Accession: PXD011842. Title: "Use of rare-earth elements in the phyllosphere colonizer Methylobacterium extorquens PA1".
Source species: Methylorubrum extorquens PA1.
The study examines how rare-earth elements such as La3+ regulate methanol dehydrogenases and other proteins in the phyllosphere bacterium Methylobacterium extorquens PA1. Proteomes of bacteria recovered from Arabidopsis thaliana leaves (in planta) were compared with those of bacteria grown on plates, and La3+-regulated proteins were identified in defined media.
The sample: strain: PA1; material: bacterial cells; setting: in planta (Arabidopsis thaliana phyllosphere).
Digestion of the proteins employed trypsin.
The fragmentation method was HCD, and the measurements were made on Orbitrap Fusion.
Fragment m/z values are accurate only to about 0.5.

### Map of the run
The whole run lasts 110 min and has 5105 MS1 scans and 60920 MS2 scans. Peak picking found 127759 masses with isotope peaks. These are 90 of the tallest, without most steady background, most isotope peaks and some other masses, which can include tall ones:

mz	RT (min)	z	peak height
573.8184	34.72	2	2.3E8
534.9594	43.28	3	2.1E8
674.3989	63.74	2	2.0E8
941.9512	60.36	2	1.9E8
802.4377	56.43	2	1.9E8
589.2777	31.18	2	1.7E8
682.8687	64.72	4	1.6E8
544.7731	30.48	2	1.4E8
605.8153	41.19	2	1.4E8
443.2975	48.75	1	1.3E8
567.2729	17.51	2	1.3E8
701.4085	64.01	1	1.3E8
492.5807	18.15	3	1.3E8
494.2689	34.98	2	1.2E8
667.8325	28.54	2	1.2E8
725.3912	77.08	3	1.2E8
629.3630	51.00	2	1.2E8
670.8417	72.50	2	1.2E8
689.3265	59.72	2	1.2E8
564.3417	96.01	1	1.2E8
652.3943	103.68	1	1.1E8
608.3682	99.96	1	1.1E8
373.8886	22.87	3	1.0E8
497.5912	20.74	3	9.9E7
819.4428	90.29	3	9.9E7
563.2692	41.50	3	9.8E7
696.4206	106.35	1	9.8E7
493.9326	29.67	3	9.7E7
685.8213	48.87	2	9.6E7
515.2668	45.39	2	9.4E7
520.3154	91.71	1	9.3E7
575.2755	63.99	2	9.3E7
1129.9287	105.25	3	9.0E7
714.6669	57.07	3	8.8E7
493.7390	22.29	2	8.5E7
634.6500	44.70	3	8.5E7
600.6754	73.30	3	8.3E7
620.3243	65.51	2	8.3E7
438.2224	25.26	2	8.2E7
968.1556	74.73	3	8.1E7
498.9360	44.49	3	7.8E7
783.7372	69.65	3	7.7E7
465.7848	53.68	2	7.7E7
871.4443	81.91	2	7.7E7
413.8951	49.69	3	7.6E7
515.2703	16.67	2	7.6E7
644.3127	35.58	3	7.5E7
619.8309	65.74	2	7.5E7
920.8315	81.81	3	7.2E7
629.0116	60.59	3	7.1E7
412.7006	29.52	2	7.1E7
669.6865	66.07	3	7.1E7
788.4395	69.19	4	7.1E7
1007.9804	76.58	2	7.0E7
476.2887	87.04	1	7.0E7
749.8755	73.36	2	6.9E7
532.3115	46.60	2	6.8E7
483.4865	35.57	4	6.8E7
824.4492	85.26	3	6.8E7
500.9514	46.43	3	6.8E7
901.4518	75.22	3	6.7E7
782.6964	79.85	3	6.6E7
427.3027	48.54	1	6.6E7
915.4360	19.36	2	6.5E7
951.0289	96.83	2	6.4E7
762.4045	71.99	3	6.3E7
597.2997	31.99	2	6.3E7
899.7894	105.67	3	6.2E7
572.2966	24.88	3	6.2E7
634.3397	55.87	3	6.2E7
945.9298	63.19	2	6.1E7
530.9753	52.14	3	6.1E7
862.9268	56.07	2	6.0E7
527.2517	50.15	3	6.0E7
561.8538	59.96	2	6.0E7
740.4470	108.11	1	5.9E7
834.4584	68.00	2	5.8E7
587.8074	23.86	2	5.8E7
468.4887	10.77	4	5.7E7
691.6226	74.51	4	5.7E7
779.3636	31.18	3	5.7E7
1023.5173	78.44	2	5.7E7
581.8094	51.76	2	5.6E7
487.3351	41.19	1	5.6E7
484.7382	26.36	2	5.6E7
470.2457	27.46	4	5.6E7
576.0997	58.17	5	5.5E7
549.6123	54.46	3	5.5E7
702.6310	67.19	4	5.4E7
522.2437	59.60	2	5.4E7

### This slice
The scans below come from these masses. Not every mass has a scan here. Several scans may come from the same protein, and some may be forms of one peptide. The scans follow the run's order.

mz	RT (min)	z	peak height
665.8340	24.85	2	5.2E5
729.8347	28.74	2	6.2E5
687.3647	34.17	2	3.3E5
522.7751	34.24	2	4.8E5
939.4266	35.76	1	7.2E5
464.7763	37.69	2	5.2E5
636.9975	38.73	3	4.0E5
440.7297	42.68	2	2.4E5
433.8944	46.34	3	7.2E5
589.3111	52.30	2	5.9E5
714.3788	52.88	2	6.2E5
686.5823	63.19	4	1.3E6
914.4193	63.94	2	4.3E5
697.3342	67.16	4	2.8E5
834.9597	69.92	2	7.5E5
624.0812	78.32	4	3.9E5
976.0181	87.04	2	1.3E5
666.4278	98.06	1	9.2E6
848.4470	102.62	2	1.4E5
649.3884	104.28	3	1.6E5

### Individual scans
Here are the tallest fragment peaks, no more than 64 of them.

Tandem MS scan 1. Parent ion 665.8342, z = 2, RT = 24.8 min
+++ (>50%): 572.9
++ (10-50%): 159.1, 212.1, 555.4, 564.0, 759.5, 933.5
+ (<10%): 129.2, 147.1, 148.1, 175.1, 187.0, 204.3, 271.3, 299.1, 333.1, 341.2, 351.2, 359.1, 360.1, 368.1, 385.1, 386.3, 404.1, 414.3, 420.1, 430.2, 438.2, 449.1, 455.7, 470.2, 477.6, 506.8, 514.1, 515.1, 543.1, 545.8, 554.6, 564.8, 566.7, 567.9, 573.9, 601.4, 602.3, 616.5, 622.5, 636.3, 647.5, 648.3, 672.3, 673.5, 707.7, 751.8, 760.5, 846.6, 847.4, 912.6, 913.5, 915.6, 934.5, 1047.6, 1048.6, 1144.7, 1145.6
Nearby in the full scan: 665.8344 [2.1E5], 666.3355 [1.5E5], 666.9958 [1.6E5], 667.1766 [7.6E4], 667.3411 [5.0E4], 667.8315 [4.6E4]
Peptide call: SVPNSSSASEPIR
Probability correct: 99%
Source protein: Alkanesulfonate monooxygenase (Mchl_3956, B7KYL6, Methylorubrum extorquens)
Peak annotations: 159.1 (a2+) | 175.1 (y1+) | 187.0 (b2+) | 271.3 (y2-NH3+) | 385.1 (y3+) | 555.4 (b6-NH3+) | 564.0 (y11-H2O++) | 572.9 (y11++) | 601.4 (y5+) | 602.3 (y5+ M+1) | 622.5 (y12++) | 672.3 (y6+) | 759.5 (y7+) | 760.5 (y7+ M+1) | 846.6 (y8+) | 915.6 (y9-H2O+) | 933.5 (y9+) | 934.5 (y9+ M+1) | 1047.6 (y10+) | 1048.6 (y10+ M+1) | 1144.7 (y11+) | 1145.6 (y11+ M+1)

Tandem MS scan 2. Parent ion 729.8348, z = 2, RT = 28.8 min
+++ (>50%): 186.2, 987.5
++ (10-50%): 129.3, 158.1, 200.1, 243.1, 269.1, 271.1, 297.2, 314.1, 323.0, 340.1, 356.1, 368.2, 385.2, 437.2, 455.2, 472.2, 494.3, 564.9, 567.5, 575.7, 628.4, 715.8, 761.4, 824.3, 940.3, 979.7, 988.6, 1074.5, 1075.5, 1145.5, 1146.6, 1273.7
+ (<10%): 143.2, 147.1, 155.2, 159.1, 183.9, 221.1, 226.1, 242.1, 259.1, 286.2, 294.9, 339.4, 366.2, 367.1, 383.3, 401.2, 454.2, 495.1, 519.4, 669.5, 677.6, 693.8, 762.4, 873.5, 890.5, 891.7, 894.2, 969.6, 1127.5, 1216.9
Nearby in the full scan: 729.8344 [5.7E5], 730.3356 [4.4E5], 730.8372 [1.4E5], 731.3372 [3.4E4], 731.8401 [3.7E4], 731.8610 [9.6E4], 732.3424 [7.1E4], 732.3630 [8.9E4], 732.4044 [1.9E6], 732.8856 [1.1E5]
Peptide call: NAGAASPEGEGNWAK
Probability correct: 99%
Source protein: Alkanesulfonate monooxygenase (Mchl_3956, B7KYL6, Methylorubrum extorquens)
Peak annotations: 147.1 (y1+) | 158.1 (a2+) | 186.2 (b2+) | 200.1 (y2-H2O+) | 226.1 (b3-NH3+) | 243.1 (b3+) | 286.2 (a4+) | 297.2 (b4-NH3+) | 314.1 (b4+) | 367.1 (b5-H2O+) | 368.2 (b5-NH3+) | 385.2 (b5+) | 454.2 (b6-H2O+) | 455.2 (b6-NH3+) | 472.2 (b6+) | 494.3 (y9++) | 628.4 (y13-H2O++) | 761.4 (y7+) | 762.4 (y7+ M+1) | 873.5 (y8-NH3+) | 890.5 (y8+) | 969.6 (y9-H2O+) | 987.5 (y9+) | 988.6 (y9+ M+1) | 1074.5 (y10+) | 1075.5 (y10+ M+1) | 1127.5 (y11-H2O+) | 1145.5 (y11+) | 1146.6 (y11+ M+1) | 1273.7 (y13+)

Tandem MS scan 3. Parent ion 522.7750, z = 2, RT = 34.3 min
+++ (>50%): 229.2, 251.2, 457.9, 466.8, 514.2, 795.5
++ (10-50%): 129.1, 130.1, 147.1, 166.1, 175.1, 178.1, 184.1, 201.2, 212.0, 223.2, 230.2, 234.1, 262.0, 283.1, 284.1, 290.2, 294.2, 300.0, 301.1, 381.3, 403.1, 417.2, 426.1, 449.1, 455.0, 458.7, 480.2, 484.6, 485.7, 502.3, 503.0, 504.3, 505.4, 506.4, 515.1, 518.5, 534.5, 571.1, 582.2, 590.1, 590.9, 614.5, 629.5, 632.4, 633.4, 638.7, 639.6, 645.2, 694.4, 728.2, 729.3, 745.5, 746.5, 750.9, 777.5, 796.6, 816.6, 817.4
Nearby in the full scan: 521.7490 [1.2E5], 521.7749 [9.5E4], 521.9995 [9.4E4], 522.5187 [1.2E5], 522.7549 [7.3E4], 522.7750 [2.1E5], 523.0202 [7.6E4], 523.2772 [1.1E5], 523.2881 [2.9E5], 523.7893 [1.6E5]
Peptide call: NNALQDTLR
Probability correct: 98%
Source protein: Magnesium transport protein CorA (BK022_09005, A0A1S1P6U6, Methylorubrum extorquens)
Peak annotations: 175.1 (y1+) | 201.2 (a2+) | 229.2 (b2+) | 283.1 (b3-NH3+) | 300.0 (b3+) | 504.3 (y4+) | 514.2 (precursor-H2O++) | 632.4 (y5+) | 745.5 (y6+) | 816.6 (y7+)

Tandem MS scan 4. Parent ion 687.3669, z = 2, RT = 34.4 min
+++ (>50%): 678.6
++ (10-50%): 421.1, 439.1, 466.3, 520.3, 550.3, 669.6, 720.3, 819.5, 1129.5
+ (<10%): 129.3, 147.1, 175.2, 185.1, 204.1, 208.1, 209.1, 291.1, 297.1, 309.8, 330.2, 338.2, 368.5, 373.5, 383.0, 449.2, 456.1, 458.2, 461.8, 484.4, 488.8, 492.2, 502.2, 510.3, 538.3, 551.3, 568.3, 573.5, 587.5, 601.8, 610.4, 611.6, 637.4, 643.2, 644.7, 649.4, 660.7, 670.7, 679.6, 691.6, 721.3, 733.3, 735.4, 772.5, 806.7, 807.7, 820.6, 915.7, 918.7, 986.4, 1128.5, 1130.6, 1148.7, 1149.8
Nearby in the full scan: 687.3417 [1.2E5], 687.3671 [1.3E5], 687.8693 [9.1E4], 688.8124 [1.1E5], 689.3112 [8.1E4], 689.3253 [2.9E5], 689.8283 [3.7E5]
Peptide call: QPETVVAVTGTSGK
Probability correct: 99%
Source protein: UDP-N-acetylmuramoyl-L-alanyl-D-glutamate--2,6-diaminopimelate ligase (murE, A0AAX3WGY6, Methylorubrum extorquens)
Peak annotations: 147.1 (y1+) | 204.1 (y2+) | 208.1 (b2-H2O+) | 291.1 (y3+) | 338.2 (b3-NH3+) | 439.1 (b4-NH3+) | 449.2 (y5+) | 456.1 (b4+) | 538.3 (b5-NH3+) | 550.3 (y6+) | 551.3 (y6+ M+1) | 637.4 (b6-NH3+) | 649.4 (y7+) | 678.6 (precursor-H2O++) | 720.3 (y8+) | 721.3 (y8+ M+1) | 819.5 (y9+) | 820.6 (y9+ M+1) | 1148.7 (y12+) | 1149.8 (y12+ M+1)

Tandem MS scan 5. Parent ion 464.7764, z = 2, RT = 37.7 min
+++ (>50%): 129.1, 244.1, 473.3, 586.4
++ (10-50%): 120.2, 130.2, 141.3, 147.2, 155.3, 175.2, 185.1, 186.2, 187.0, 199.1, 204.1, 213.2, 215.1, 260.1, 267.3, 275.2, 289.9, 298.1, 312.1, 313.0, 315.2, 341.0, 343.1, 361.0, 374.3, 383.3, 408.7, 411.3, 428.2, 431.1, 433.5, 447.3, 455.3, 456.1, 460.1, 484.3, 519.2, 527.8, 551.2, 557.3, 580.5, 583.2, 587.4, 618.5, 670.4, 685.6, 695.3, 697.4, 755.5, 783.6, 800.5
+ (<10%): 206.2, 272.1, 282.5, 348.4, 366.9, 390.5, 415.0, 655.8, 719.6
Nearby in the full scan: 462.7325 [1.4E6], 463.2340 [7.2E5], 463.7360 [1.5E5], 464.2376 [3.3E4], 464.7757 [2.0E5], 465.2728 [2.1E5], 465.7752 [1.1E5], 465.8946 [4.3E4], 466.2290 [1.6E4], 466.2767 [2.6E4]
Peptide call: AGDVLVVAGK
Probability correct: 99%
Source protein: UDP-N-acetylmuramoyl-L-alanyl-D-glutamate--2,6-diaminopimelate ligase (murE, A0AAX3WGY6, Methylorubrum extorquens)
Peak annotations: 129.1 (b2+) | 147.2 (y1+) | 186.2 (y2-H2O+) | 204.1 (y2+) | 244.1 (b3+) | 275.2 (y3+) | 315.2 (a4+) | 374.3 (y4+) | 473.3 (y5+) | 586.4 (y6+) | 587.4 (y6+ M+1) | 685.6 (y7+) | 800.5 (y8+)

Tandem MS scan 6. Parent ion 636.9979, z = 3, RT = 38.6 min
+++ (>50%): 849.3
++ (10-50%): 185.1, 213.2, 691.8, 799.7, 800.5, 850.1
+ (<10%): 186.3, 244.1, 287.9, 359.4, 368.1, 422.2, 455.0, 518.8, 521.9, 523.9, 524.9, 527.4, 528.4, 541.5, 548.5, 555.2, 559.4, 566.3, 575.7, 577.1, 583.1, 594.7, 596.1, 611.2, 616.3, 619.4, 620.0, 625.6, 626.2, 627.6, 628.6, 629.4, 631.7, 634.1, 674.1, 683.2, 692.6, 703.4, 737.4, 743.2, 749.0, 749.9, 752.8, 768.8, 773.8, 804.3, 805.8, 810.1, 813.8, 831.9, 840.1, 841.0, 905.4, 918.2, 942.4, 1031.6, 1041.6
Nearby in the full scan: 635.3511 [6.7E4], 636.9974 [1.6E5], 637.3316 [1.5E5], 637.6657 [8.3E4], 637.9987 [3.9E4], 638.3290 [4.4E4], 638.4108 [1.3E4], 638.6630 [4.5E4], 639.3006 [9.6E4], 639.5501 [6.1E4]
Peptide call: VIVTDDNPRNEEPAAIR
Probability correct: 99%
Source protein: UDP-N-acetylmuramoyl-L-alanyl-D-glutamate--2,6-diaminopimelate ligase (murE, A0AAX3WGY6, Methylorubrum extorquens)
Peak annotations: 185.1 (a2+) | 213.2 (b2+) | 527.4 (y5+) | 577.1 (y10++) | 634.1 (y11++) | 691.8 (b12++ or y12++) | 749.0 (y13++) | 799.7 (y14++) | 849.3 (y15++)

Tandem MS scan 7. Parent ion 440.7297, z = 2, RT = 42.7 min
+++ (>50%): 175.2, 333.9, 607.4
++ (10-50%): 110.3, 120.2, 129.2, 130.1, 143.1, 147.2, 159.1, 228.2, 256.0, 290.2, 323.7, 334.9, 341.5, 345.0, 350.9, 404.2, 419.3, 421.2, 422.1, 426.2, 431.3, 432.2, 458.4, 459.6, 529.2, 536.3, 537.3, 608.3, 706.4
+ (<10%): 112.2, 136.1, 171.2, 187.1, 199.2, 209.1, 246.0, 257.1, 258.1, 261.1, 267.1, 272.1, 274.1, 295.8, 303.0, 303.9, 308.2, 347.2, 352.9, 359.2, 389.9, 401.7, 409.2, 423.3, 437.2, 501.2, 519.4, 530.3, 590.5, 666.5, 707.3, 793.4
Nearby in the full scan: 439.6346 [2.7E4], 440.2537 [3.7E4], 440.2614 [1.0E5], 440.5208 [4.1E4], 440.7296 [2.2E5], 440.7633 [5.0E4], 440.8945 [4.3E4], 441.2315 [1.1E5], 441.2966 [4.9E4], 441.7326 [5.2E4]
Peptide call: SSVADFVR
Probability correct: 99%
Source protein: UDP-N-acetylmuramoyl-L-alanyl-D-glutamate--2,6-diaminopimelate ligase (murE, A0AAX3WGY6, Methylorubrum extorquens)
Peak annotations: 120.2 (imm. F) | 147.2 (a2+) | 175.2 (y1+) | 274.1 (b3+ or y2+) | 421.2 (y3+) | 422.1 (y3+ M+1) | 519.4 (y4-NH3+) | 536.3 (y4+) | 537.3 (y4+ M+1) | 607.4 (y5+) | 608.3 (y5+ M+1) | 706.4 (y6+ or b7+) | 793.4 (y7+)

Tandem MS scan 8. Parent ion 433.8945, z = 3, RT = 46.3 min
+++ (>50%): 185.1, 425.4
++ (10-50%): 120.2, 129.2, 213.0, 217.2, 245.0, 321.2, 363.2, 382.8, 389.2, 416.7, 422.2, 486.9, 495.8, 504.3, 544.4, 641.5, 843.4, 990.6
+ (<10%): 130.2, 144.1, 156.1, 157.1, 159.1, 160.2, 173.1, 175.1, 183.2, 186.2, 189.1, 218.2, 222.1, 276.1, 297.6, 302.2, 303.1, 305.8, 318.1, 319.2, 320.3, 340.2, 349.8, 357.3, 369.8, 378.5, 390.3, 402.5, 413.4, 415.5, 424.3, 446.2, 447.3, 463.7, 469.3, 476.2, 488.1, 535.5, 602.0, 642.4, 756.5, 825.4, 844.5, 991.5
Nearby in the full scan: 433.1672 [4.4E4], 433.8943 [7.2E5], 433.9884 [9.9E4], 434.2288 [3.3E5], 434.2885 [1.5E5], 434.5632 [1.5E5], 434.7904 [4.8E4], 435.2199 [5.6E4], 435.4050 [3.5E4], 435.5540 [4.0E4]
Peptide call: VLPFSDHDTLR
Probability correct: 99%
Source protein: UDP-N-acetylmuramoyl-L-alanyl-D-glutamate--2,6-diaminopimelate ligase (murE, A0AAX3WGY6, Methylorubrum extorquens)
Peak annotations: 120.2 (imm. F) | 175.1 (y1+) | 185.1 (a2+) | 213.0 (b2+) | 321.2 (y5++ or b6-H2O++) | 378.5 (y6++) | 389.2 (y3+) | 390.3 (y3+ M+1) | 422.2 (y7++) | 486.9 (y8-H2O++) | 495.8 (y8++) | 504.3 (y4+) | 544.4 (y9++ or b5+) | 641.5 (y5+) | 642.4 (y5+ M+1) | 756.5 (y6+) | 843.4 (y7+) | 844.5 (y7+ M+1) | 990.6 (y8+) | 991.5 (y8+ M+1)

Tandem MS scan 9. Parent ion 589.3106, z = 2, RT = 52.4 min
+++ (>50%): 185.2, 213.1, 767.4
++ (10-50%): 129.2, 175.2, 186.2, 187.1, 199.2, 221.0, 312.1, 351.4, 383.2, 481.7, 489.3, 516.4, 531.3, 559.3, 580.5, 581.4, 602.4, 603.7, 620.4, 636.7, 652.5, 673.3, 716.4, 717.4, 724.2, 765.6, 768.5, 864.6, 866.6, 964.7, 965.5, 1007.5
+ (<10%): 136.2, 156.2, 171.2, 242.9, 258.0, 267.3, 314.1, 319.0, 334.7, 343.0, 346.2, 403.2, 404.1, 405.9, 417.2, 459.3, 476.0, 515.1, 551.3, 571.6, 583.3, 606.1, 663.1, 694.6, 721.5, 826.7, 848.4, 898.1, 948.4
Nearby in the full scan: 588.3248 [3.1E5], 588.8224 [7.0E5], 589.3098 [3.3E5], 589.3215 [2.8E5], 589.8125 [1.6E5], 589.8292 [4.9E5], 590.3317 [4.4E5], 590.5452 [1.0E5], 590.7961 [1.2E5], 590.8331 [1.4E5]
Peptide call: LVVVFGC[Carbamidomethyl]GGNR
Probability correct: 99%
Source protein: UDP-N-acetylmuramoyl-L-alanyl-D-glutamate--2,6-diaminopimelate ligase (murE, A0AAX3WGY6, Methylorubrum extorquens)
Peak annotations: 175.2 (y1+) | 185.2 (a2+) | 213.1 (b2+) | 312.1 (b3+) | 346.2 (y3+) | 383.2 (a4+) | 403.2 (y4+) | 580.5 (precursor-H2O++) | 620.4 (y6+) | 767.4 (y7+) | 768.5 (y7+ M+1) | 848.4 (y8-H2O+) | 866.6 (y8+) | 948.4 (y9-NH3+) | 965.5 (y9+)

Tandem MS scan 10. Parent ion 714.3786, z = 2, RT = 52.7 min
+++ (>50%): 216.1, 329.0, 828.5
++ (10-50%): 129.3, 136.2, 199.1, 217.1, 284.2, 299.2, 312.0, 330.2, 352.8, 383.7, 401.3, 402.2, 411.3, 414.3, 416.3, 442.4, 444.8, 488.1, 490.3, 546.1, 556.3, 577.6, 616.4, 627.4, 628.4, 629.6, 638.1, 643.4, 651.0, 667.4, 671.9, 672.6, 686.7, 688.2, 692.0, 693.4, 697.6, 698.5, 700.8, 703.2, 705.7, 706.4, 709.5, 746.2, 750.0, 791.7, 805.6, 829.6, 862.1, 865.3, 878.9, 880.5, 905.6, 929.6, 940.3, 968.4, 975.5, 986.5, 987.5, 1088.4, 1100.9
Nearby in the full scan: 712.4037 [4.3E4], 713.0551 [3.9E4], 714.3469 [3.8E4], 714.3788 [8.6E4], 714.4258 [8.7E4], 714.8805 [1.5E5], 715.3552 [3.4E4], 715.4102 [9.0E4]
Peptide call: TNLIGTPDQIAER
Probability correct: 99%
Source protein: Alkanesulfonate monooxygenase (Mchl_3956, B7KYL6, Methylorubrum extorquens)
Peak annotations: 199.1 (b2-NH3+) | 216.1 (b2+) | 329.0 (b3+) | 414.3 (a4+) | 442.4 (b4+) | 616.4 (y5+) | 705.7 (precursor-H2O++) | 828.5 (y7+) | 829.6 (y7+ M+1) | 929.6 (y8+) | 986.5 (y9+) | 987.5 (y9+ M+1)

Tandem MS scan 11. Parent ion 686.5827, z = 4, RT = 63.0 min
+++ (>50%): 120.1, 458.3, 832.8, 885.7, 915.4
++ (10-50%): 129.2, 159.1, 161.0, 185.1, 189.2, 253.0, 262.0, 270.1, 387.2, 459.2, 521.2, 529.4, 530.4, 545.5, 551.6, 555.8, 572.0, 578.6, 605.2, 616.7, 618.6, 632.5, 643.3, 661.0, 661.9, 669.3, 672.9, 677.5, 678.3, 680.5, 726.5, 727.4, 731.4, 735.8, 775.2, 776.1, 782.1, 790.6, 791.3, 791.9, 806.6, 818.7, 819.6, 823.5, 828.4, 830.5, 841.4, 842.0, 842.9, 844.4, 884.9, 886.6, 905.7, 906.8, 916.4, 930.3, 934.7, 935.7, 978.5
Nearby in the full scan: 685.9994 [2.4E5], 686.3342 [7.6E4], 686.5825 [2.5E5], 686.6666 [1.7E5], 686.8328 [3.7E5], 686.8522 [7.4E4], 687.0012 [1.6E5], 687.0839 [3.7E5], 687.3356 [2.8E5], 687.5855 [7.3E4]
Peptide call: DHKDERLDEALEETFPSSDPVSVK
Probability correct: 90%
Source protein: Uncharacterized protein (KEC54_12590, A0A1P8QUT6, Methylorubrum extorquens)
Peak annotations: 120.1 (imm. F) | 253.0 (b2+) | 458.3 (y9++) | 529.4 (y5+) | 661.9 (b11++) | 726.5 (b12++) | 731.4 (y7+) | 791.3 (b13++) | 841.4 (b14++) | 915.4 (y9+) | 916.4 (y9+ M+1)

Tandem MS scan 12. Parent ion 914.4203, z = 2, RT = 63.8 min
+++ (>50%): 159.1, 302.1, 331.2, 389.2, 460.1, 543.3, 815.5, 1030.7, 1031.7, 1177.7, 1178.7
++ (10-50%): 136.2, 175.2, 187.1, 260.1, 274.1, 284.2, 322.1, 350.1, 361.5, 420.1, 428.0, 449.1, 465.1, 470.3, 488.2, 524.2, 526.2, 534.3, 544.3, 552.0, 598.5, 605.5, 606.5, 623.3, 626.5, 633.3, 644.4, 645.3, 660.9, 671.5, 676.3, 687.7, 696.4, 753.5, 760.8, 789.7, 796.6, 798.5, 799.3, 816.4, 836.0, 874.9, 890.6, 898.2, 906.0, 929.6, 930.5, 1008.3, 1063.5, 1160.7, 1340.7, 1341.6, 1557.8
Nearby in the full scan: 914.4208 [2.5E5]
Peptide call: VSDWYFTNGNTPDGVR
Probability correct: 99%
Source protein: Alkanesulfonate monooxygenase (Mchl_3956, B7KYL6, Methylorubrum extorquens)
Peak annotations: 136.2 (imm. Y) | 175.2 (y1+) | 187.1 (b2+) | 274.1 (y2+ or a3+) | 284.2 (b3-H2O+) | 302.1 (b3+) | 331.2 (y3+) | 470.3 (b4-H2O+) | 488.2 (b4+) | 526.2 (y5-NH3+) | 543.3 (y5+) | 544.3 (y5+ M+1) | 623.3 (a5+) | 626.5 (y6-H2O+) | 633.3 (b5-H2O+) | 644.4 (y6+) | 645.3 (y6+ M+1) | 798.5 (b6+) | 815.5 (y8+) | 816.4 (y8+ M+1) | 929.6 (y9+) | 1030.7 (y10+) | 1031.7 (y10+ M+1) | 1177.7 (y11+) | 1340.7 (y12+)

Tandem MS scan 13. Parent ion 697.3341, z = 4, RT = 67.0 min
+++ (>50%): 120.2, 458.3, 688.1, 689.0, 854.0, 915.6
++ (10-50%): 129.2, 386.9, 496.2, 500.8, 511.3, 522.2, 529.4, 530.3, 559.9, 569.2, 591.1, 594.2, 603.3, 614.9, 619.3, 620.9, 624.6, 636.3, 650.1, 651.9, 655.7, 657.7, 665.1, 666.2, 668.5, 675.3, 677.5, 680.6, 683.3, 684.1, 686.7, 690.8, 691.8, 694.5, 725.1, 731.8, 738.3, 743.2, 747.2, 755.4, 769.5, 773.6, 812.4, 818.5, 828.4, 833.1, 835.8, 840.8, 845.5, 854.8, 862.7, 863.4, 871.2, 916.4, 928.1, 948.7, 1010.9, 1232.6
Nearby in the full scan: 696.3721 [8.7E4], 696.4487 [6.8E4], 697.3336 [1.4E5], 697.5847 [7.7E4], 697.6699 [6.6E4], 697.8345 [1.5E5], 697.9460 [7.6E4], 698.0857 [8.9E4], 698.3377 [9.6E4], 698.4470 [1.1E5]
Peptide call: unknown

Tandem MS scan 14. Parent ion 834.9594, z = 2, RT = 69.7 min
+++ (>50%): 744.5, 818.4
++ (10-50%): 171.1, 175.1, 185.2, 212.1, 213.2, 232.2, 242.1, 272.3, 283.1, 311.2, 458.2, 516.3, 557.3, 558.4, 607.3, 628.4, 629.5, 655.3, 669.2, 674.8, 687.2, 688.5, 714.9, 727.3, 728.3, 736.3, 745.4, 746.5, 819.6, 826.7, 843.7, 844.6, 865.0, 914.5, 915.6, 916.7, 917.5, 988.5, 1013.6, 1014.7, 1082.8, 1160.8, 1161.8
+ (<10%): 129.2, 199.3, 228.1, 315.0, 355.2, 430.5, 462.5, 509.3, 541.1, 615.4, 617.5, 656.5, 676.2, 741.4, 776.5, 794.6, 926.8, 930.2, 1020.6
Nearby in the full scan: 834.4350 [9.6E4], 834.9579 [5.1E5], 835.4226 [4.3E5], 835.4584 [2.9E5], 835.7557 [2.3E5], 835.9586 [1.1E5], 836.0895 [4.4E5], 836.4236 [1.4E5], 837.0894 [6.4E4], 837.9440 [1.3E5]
Peptide call: VVPGGVFVAVPGTAADGR
Probability correct: 95%
Source protein: UDP-N-acetylmuramoyl-L-alanyl-D-glutamate--2,6-diaminopimelate ligase (murE, A0AAX3WGY6, Methylorubrum extorquens)
Peak annotations: 175.1 (y1+) | 199.3 (b2+) | 232.2 (y2+) | 509.3 (b6+) | 628.4 (a7+) | 687.2 (y15++) | 736.3 (y16++) | 744.5 (y8+) | 745.4 (y8+ M+1) | 776.5 (y17-H2O++) | 843.7 (y9+) | 844.6 (y9+ M+1) | 914.5 (y10+) | 915.6 (y10+ M+1) | 1013.6 (y11+) | 1160.8 (y12+)

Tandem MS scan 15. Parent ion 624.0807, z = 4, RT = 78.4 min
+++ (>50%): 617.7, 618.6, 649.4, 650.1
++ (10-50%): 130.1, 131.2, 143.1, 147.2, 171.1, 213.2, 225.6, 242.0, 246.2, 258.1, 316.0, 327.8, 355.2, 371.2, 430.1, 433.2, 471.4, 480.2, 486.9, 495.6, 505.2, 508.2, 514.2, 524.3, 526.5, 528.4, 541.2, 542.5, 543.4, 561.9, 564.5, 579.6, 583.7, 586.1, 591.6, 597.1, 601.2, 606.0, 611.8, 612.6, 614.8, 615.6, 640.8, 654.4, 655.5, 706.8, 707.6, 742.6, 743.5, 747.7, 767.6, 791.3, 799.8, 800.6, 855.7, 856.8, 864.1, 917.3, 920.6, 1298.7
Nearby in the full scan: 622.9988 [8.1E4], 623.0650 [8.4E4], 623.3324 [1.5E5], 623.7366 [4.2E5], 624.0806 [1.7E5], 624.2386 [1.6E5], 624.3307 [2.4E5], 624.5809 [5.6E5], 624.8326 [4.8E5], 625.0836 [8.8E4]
Peptide call: AVLQEIIENADPDAVKAFGHEVK
Probability correct: 99%
Source protein: Alkanesulfonate monooxygenase (Mchl_3956, B7KYL6, Methylorubrum extorquens)
Peak annotations: 130.1 (y1-NH3+) | 143.1 (a2+) | 147.2 (y1+) | 171.1 (b2+) | 246.2 (y2+) | 495.6 (y14+++) | 524.3 (b5-NH3+) | 541.2 (b5+) | 543.4 (y10++) | 601.2 (y11++) | 649.4 (y12++) | 654.4 (b6+) | 706.8 (y13++) | 742.6 (y14++) | 767.6 (b7+) | 799.8 (y15++) | 864.1 (y16++) | 920.6 (y17++)

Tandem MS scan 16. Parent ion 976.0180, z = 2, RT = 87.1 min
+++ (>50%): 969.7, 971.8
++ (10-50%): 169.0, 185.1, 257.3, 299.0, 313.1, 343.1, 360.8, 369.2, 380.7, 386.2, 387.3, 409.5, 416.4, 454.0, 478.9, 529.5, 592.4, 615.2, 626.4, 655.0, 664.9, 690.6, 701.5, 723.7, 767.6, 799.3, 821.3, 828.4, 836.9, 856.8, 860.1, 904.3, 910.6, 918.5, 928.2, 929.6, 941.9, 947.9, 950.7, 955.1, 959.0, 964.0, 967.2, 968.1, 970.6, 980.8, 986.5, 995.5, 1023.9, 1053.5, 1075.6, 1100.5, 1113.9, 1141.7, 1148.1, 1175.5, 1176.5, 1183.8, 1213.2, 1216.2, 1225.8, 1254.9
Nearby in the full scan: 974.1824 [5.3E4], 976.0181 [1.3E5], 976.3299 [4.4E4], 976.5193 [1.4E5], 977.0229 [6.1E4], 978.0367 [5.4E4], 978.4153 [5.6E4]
Peptide call: LAQIAEAAGFDYALTQIR
Probability correct: 90%
Source protein: Alkanesulfonate monooxygenase (Mchl_3956, B7KYL6, Methylorubrum extorquens)
Peak annotations: 185.1 (b2+) | 313.1 (b3+) | 416.4 (y3+) | 592.4 (y10++) | 626.4 (b6+) | 701.5 (y6+) | 967.2 (precursor-H2O++)

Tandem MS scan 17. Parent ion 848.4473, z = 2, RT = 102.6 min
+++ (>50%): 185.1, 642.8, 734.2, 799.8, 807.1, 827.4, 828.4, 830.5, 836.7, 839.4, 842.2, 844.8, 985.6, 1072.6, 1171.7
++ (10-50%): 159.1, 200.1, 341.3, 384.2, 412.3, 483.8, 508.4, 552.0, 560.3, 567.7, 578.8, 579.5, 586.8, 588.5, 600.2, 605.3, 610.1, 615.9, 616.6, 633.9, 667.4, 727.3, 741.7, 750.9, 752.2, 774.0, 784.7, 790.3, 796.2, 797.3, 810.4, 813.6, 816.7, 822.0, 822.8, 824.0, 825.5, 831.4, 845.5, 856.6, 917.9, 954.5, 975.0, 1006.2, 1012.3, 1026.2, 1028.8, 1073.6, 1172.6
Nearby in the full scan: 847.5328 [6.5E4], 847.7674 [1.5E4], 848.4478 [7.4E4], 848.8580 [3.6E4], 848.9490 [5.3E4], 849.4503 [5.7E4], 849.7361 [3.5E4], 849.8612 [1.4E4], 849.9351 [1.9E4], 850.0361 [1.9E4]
Peptide call: IAINIVSGWFSGEFR
Probability correct: 99%
Source protein: Alkanesulfonate monooxygenase (Mchl_3956, B7KYL6, Methylorubrum extorquens)
Peak annotations: 159.1 (imm. W) | 185.1 (b2+) | 412.3 (b4+) | 508.4 (y4+ or b5-NH3+) | 839.4 (precursor-H2O++) | 985.6 (y8+) | 1072.6 (y9+) | 1073.6 (y9+ M+1) | 1171.7 (y10+) | 1172.6 (y10+ M+1)

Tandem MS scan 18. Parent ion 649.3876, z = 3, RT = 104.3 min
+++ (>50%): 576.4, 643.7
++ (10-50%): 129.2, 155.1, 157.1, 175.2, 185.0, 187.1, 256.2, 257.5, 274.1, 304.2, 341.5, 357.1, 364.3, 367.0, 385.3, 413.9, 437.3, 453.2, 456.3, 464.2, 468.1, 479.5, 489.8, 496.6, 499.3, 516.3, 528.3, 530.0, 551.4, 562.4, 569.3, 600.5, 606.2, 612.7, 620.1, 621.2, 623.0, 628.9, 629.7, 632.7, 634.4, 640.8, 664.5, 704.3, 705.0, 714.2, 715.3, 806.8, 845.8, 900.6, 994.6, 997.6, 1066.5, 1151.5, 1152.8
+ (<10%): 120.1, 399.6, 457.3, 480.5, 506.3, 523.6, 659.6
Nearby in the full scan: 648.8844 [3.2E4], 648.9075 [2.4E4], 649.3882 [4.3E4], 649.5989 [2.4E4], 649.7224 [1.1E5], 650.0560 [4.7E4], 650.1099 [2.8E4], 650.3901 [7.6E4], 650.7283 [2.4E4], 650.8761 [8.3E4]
Peptide call: LTVIAAILPGPWNPTLAAK
Probability correct: 90%
Source protein: Alkanesulfonate monooxygenase (Mchl_3956, B7KYL6, Methylorubrum extorquens)
Peak annotations: 187.1 (a2+) | 385.3 (y4-NH3+) | 499.3 (y9++) | 569.3 (b6+) | 576.4 (y11++) | 600.5 (y6+) | 632.7 (y12++) | 643.7 (precursor-H2O+++) | 714.2 (y7+) | 715.3 (y7+ M+1) | 900.6 (y8+ or b18++) | 997.6 (y9+) | 1151.5 (y11+)

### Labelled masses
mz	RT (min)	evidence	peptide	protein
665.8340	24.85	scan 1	SVPNSSSASEPIR	Alkanesulfonate monooxygenase (B7KYL6)
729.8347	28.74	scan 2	NAGAASPEGEGNWAK	Alkanesulfonate monooxygenase (B7KYL6)
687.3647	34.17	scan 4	QPETVVAVTGTSGK	murE
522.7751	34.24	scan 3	NNALQDTLR	Magnesium transport protein CorA (A0A1S1P6U6)
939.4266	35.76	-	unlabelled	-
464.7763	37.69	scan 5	AGDVLVVAGK	murE
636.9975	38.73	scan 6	VIVTDDNPRNEEPAAIR	murE
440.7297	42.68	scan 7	SSVADFVR	murE
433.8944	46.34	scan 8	VLPFSDHDTLR	murE
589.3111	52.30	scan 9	LVVVFGC[Carbamidomethyl]GGNR	murE
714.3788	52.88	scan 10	TNLIGTPDQIAER	Alkanesulfonate monooxygenase (B7KYL6)
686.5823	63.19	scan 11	DHKDERLDEALEETFPSSDPVSVK	Uncharacterized protein (A0A1P8QUT6)
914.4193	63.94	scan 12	VSDWYFTNGNTPDGVR	Alkanesulfonate monooxygenase (B7KYL6)
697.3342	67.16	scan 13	unlabelled	-
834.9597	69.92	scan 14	VVPGGVFVAVPGTAADGR	murE
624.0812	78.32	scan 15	AVLQEIIENADPDAVKAFGHEVK	Alkanesulfonate monooxygenase (B7KYL6)
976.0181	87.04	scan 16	LAQIAEAAGFDYALTQIR	Alkanesulfonate monooxygenase (B7KYL6)
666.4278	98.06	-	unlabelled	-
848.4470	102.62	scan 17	IAINIVSGWFSGEFR	Alkanesulfonate monooxygenase (B7KYL6)
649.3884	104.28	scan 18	LTVIAAILPGPWNPTLAAK	Alkanesulfonate monooxygenase (B7KYL6)

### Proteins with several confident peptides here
- Scans 1, 2, 10, 12, 15, 16, 17 and 18: 8 peptides of Alkanesulfonate monooxygenase (Mchl_3956, B7KYL6, Methylorubrum extorquens). These scans cover residues 2-14, 45-62, 89-107, 120-134, 207-222, 258-295 and 310-322 of its 370 residues.
- Scans 4, 5, 6, 7, 8, 9 and 14: 7 peptides of UDP-N-acetylmuramoyl-L-alanyl-D-glutamate--2,6-diaminopimelate ligase (murE, A0AAX3WGY6, Methylorubrum extorquens). These scans cover residues 37-54, 105-126, 383-393, 412-428, 457-466 and 478-488 of its 496 residues.